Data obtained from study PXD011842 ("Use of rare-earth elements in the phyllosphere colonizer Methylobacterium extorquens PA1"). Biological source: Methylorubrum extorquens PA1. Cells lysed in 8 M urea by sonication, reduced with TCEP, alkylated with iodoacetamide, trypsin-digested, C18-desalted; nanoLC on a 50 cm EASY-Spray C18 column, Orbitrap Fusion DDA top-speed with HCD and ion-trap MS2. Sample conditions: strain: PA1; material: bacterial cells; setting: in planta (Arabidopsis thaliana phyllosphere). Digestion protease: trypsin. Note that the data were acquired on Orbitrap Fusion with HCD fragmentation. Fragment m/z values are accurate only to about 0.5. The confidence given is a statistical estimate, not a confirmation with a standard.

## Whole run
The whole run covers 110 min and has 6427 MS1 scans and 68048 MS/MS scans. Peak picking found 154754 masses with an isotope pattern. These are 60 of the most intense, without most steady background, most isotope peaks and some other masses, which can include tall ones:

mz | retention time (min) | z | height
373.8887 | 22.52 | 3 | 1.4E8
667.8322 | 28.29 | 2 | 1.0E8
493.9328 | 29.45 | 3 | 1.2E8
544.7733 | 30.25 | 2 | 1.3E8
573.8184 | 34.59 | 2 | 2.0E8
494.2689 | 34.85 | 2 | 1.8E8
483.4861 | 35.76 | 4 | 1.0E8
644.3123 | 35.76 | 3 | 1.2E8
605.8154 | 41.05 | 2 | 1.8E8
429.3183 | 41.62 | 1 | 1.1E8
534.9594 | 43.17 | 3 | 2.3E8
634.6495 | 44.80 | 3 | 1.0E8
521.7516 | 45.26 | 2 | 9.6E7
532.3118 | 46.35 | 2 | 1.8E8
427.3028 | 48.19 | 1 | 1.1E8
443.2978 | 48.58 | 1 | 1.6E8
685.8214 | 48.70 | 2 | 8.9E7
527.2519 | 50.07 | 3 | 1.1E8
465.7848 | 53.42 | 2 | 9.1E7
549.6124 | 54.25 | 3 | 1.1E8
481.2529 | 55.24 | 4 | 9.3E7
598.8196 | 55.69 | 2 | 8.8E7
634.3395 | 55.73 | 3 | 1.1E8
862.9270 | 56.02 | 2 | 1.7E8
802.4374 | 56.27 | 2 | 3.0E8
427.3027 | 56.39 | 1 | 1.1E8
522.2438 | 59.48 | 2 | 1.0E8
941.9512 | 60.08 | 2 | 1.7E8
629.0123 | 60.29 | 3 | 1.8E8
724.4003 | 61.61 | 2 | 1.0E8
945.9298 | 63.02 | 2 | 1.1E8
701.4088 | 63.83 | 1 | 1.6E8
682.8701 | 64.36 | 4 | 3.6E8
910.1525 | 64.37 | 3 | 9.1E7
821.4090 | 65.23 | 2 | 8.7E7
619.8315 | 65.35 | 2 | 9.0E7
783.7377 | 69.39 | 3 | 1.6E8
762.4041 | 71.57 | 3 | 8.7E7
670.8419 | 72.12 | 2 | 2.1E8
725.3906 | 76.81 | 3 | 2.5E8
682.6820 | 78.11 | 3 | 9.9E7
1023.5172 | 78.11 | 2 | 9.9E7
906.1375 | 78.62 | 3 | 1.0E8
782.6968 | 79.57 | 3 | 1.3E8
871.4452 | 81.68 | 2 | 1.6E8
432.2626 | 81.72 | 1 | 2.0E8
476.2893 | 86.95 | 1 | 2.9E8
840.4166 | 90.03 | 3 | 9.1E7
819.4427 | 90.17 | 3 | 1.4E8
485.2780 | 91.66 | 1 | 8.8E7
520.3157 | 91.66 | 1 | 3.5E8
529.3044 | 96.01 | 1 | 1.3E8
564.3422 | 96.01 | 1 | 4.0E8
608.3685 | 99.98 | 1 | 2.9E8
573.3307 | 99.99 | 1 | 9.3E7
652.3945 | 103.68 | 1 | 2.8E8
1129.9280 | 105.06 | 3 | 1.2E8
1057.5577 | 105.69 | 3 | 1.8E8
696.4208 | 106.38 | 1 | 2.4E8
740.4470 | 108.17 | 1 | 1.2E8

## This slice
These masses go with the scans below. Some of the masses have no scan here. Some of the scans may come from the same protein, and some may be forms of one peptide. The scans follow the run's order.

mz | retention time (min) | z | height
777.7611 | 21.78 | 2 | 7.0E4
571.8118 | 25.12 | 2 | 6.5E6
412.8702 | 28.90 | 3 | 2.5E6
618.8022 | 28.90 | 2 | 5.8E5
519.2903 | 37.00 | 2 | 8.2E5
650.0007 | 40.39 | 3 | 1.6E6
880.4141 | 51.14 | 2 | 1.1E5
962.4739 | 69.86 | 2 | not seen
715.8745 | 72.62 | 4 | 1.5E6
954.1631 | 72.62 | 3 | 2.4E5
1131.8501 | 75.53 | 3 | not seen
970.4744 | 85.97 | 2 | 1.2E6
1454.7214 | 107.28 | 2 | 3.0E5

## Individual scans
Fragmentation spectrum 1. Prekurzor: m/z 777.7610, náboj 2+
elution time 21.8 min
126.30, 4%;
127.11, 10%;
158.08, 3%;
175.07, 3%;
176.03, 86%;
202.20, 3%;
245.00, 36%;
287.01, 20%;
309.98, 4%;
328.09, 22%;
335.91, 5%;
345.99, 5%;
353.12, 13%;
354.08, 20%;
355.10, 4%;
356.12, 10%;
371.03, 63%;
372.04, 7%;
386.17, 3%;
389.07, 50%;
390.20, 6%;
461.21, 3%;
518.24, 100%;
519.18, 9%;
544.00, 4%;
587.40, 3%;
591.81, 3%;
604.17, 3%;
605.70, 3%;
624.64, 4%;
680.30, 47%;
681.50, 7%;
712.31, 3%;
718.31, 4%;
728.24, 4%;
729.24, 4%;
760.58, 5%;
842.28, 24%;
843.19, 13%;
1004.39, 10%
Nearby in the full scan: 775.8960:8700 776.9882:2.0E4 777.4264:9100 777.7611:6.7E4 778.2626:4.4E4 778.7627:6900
Putative peptide: unknown

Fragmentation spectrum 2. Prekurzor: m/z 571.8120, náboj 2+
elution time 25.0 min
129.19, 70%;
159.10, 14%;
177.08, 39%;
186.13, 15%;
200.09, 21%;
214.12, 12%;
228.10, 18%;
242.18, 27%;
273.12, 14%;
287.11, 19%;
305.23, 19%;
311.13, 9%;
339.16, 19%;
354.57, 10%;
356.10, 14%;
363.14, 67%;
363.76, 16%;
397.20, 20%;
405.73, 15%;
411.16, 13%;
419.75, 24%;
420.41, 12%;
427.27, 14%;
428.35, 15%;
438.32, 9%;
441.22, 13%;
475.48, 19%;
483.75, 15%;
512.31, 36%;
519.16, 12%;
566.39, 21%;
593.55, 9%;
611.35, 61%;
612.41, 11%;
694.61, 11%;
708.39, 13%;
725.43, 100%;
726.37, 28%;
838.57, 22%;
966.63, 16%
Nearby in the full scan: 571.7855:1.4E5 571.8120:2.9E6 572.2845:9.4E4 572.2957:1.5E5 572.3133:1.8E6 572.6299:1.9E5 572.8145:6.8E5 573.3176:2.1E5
Putative peptide: SGKPAAVNLQAS (0.99)
Explained peaks: y2 (177.08) | y3 (305.23) | b3 (273.12) | b5 (441.22) | b6 (512.31) | b7 (611.35) | b8 (725.43) | b8^2+ (363.14) | b9 (838.57) | b9^2+ (419.75) | b10 (966.63) | y2-18 (159.10) | b8-17 (708.39) | b7 13C (612.41) | b8 13C (726.37)

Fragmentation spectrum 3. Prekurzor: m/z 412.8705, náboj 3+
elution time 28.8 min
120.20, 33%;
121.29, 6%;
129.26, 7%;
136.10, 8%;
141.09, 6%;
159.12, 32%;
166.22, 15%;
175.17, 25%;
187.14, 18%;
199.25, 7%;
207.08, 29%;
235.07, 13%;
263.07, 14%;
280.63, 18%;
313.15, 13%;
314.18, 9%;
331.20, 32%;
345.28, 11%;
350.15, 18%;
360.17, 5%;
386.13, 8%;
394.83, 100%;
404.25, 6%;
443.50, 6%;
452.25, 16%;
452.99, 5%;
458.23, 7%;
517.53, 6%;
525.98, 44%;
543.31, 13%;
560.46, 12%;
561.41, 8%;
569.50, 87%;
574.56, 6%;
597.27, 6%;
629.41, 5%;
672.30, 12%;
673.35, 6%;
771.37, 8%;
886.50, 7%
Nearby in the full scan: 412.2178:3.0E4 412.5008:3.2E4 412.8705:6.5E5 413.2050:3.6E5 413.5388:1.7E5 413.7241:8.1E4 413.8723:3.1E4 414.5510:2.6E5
Putative peptide: VSFDVENDRR (0.99)
Explained peaks: y1 (175.17) | y2 (331.20) | y2^2+ (166.22) | y4 (560.46) | y4^2+ (280.63) | y5^2+ (345.28) | y6^2+ (394.83) | y7^2+ (452.25) | y8^2+ (525.98) | y9^2+ (569.50) | b2 (187.14) | y2-18 (313.15) | y4-17 (543.31) | y5-17 (672.30) | y6-17 (771.37) | y7-17 (886.50) | a2 (159.12) | imm. F (120.20) | y5-17 13C (673.35)

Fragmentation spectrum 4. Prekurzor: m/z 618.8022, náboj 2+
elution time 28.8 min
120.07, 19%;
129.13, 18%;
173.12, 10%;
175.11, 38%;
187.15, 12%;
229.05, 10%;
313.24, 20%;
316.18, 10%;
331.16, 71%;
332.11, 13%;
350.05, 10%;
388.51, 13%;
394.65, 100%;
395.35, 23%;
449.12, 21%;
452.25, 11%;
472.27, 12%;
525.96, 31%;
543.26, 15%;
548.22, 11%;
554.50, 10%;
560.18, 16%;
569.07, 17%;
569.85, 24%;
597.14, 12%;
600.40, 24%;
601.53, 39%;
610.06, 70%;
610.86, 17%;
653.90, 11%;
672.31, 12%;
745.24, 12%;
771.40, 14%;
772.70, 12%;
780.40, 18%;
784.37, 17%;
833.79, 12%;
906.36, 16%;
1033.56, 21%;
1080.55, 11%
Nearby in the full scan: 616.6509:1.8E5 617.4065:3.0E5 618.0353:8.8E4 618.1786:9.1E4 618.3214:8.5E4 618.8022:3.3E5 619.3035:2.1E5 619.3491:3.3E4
The same neutral mass as scan 3, at another charge and at about the same time. Recurring here: that scan's b2, y1, y2, y4, y6^2+, y7^2+ and y8^2+.
Putative peptide: VSFDVENDRR (0.99)
Explained peaks: y1 (175.11) | y2 (331.16) | y4 (560.18) | y6^2+ (394.65) | y7^2+ (452.25) | y8^2+ (525.96) | b2 (187.15) | b4 (449.12) | b5 (548.22) | b8 (906.36) | y2-18 (313.24) | y4-17 (543.26) | b3-18 (316.18) | p-18^2+ (610.06) | imm. F (120.07)

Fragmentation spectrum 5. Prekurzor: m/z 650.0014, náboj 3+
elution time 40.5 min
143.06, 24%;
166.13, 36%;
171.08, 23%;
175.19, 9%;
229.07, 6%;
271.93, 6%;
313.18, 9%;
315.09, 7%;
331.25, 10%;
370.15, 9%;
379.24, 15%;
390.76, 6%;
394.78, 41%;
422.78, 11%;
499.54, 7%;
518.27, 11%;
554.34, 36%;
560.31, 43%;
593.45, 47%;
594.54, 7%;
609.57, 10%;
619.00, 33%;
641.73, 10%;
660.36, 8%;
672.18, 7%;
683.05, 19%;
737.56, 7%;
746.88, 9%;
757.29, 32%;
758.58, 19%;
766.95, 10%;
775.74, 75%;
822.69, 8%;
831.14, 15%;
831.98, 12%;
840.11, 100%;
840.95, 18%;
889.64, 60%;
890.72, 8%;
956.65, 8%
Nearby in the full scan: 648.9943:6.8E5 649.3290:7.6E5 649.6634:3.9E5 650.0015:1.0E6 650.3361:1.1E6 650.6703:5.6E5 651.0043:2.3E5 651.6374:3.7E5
Relative to scan 4, this peptide measures about 711.39 Da heavier. Shared peaks include that scan's y1, y2, y4 and y6^2+.
Putative peptide: GLVEGQKVSFDVENDRR (0.99)
Explained peaks: y1 (175.19) | y2 (331.25) | y2^2+ (166.13) | y4 (560.31) | y6^2+ (394.78) | y10^2+ (619.00) | y11^2+ (683.05) | y12^2+ (746.88) | y13^2+ (775.74) | y14^2+ (840.11) | y15^2+ (889.64) | y15^3+ (593.45) | b2 (171.08) | y2-18 (313.18) | y5-17 (672.18) | y14-18^2+ (831.14) | a2 (143.06)

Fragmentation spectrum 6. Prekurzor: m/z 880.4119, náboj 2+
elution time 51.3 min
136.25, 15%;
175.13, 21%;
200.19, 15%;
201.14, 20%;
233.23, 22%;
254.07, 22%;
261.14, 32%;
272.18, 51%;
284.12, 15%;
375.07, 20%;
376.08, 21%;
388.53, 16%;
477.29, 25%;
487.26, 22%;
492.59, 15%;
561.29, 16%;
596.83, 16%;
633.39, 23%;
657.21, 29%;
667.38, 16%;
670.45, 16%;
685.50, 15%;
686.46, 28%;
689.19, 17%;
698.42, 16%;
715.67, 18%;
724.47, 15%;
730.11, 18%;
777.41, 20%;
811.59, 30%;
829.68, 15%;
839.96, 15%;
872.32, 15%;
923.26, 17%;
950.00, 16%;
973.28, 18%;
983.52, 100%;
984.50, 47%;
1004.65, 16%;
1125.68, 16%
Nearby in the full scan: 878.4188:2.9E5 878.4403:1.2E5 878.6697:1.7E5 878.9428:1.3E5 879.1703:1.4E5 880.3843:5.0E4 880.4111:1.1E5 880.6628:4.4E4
Putative peptide: M(ox)LDTSAAAPPLDEAADR (0.90)
Explained peaks: y1 (175.13) | y5 (561.29) | y9 (983.52) | y11 (1125.68) | b2 (261.14) | b3 (376.08) | b4 (477.29) | b8 (777.41) | y2-18 (272.18) | a2 (233.23) | y9 13C (984.50)

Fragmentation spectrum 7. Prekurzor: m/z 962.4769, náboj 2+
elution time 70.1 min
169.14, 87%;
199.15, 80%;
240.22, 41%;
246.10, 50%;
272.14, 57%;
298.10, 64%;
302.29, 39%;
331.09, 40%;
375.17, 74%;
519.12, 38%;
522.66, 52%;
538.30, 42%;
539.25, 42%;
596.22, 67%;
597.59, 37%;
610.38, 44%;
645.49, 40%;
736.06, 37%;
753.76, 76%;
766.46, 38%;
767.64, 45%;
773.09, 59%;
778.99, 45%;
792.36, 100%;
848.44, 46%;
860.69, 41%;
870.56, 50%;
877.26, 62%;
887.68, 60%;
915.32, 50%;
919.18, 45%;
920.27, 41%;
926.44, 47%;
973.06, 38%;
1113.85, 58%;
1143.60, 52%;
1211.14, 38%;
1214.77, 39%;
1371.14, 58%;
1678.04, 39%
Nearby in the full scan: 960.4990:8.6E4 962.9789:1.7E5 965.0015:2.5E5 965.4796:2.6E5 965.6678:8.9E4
Putative peptide: no peptide assigned

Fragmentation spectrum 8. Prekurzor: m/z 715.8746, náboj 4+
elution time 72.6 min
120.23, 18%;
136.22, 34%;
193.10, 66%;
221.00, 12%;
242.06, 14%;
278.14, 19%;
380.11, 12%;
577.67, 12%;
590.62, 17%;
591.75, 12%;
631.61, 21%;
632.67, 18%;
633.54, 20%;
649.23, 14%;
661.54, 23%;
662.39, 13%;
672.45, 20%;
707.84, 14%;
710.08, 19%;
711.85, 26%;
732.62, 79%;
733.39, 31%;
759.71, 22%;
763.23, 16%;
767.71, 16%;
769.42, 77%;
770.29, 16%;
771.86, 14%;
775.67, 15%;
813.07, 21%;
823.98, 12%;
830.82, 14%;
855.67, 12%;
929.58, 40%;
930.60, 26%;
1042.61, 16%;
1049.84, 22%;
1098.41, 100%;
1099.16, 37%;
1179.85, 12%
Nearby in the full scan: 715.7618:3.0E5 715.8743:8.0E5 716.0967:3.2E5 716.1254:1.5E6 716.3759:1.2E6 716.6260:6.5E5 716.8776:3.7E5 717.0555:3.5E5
Putative peptide: GYGFIQPDTGGKDVFVHISAVQQAGLR (0.90)
Explained peaks: y6 (672.45) | y9 (929.58) | y10 (1042.61) | y11 (1179.85) | y20^2+ (1049.84) | y21^2+ (1098.41) | y21^3+ (732.62) | y23^3+ (813.07) | b2 (221.00) | b3 (278.14) | a2 (193.10) | y14^2+ or b7 (763.23) | imm. F (120.23) | imm. Y (136.22) | y9 13C (930.60)

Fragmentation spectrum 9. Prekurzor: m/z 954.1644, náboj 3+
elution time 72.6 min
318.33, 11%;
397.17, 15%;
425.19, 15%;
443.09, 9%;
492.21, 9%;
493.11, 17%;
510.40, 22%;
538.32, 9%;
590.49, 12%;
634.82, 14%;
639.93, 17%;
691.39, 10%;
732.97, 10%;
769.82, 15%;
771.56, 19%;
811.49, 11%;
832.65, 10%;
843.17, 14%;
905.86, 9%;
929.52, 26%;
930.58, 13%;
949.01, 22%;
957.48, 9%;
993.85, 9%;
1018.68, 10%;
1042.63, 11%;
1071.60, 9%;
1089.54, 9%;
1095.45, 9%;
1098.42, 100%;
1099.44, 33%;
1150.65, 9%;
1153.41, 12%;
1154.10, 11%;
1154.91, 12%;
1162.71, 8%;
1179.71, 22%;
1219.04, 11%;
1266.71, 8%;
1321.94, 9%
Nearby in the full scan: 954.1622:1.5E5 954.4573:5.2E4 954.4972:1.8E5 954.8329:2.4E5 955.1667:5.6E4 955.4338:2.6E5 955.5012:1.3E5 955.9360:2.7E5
The same neutral mass as scan 8, in a different charge state and at about the same time. Shared peaks include that scan's y9, y10, y11 and y21^2+.
Putative peptide: GYGFIQPDTGGKDVFVHISAVQQAGLR (0.90)
Explained peaks: y7 (771.56) | y9 (929.52) | y10 (1042.63) | y11 (1179.71) | y12^2+ (639.93) | y21^2+ (1098.42) | y23^2+ (1219.04) | b4 (425.19) | b5 (538.32) | b21^2+ (1095.45) | y15-18^2+ (811.49) | b16-18^2+ (832.65) | b18-18^2+ (957.48) | a4 (397.17) | y9 13C (930.58)

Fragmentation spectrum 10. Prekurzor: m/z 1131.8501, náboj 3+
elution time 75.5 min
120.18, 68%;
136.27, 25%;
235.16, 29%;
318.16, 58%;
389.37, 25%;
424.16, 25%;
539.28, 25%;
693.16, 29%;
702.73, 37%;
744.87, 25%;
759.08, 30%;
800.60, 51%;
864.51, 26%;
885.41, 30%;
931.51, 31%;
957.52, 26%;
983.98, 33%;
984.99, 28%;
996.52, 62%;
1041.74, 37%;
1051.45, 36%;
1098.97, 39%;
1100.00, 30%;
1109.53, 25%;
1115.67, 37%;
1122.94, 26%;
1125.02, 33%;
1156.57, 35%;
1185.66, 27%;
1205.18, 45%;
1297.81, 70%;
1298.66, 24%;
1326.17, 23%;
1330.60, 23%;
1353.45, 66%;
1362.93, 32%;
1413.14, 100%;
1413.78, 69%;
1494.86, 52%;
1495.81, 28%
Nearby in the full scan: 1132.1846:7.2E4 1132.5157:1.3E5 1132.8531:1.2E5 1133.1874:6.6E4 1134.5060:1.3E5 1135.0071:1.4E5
Putative peptide: FTSAYTEGQVIDVC(cam)VAHGEGNYFADSETIGR (0.60)
Explained peaks: y19^2+ (1041.74) | y20^2+ (1098.97) | y22^2+ (1205.18) | y24^2+ (1297.81) | y26^2+ (1413.14) | y27^3+ (996.52) | b3-18 (318.16) | b21-18^2+ (1109.53) | a9 (957.52) | y7^2+ or b4-18 (389.37) | imm. F (120.18) | imm. Y (136.27)

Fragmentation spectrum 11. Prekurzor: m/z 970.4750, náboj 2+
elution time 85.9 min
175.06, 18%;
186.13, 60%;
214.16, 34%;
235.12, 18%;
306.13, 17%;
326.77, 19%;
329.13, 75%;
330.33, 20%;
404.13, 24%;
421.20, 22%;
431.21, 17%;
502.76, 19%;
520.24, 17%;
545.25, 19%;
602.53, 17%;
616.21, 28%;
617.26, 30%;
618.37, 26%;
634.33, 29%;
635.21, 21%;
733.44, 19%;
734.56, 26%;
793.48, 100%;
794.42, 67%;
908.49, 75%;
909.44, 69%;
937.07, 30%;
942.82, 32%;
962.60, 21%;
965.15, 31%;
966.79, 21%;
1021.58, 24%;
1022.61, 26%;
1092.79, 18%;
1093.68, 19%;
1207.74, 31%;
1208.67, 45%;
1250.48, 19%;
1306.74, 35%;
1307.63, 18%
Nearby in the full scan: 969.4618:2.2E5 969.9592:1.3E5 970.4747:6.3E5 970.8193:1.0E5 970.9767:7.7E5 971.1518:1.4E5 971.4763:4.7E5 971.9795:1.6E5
Putative peptide: NVDFSAVDAIDPTSYVAR (0.99)
Explained peaks: y1 (175.06) | y7 (793.48) | y8 (908.49) | y9 (1021.58) | y10 (1092.79) | y11 (1207.74) | y12 (1306.74) | b2 (214.16) | b3 (329.13) | b6 (634.33) | b7 (733.44) | b5-18 (545.25) | b6-18 (616.21) | b6-17 (617.26) | a2 (186.13) | y12 13C (1307.63)

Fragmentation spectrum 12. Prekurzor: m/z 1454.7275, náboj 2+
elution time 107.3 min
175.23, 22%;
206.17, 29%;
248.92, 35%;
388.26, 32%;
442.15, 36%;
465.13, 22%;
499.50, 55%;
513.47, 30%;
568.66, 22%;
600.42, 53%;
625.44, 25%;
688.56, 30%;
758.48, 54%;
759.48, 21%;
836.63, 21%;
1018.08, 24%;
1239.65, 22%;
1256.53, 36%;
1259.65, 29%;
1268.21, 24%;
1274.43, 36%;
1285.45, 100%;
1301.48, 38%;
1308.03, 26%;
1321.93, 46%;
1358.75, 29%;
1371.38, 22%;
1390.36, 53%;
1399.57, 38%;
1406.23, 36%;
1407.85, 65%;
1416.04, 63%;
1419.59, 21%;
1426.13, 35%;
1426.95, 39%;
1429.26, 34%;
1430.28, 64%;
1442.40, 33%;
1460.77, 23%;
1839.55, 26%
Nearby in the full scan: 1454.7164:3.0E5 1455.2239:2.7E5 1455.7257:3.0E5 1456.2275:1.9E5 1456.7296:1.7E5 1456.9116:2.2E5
Putative peptide: unassigned

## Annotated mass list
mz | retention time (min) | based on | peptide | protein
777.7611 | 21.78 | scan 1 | unknown | -
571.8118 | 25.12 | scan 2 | SGKPAAVNLQAS | Cold-shock DNA-binding domain protein (B7L2P7)
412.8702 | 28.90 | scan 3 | VSFDVENDRR | Cold-shock DNA-binding domain protein (B7L2P7)
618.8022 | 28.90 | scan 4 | VSFDVENDRR | Cold-shock DNA-binding domain protein (B7L2P7)
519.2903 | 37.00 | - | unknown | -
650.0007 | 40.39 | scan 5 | GLVEGQKVSFDVENDRR | Cold-shock DNA-binding domain protein (B7L2P7)
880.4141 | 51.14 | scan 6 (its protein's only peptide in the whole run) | M(ox)LDTSAAAPPLDEAADR | Alpha-ketoglutarate permease (A0AAX3WE63) (rests on one peptide)
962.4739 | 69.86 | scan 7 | unknown | -
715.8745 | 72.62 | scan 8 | GYGFIQPDTGGKDVFVHISAVQQAGLR | Cold-shock DNA-binding domain protein (B7L2P7)
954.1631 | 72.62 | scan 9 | GYGFIQPDTGGKDVFVHISAVQQAGLR | Cold-shock DNA-binding domain protein (B7L2P7)
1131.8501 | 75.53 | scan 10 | FTSAYTEGQVIDVC(cam)VAHGEGNYFADSETIGR (uncertain) | purQ, if the peptide is right
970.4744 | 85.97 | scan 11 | NVDFSAVDAIDPTSYVAR | Uncharacterized protein (A0A1P8QTL5)
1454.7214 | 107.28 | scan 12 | unknown | -

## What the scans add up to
- Scans 2, 3, 4, 5, 8 and 9: 4 peptides of Cold-shock DNA-binding domain protein (Mchl_4315, B7L2P7, Methylorubrum extorquens). These scans cover residues 14-69 of its 69 residues.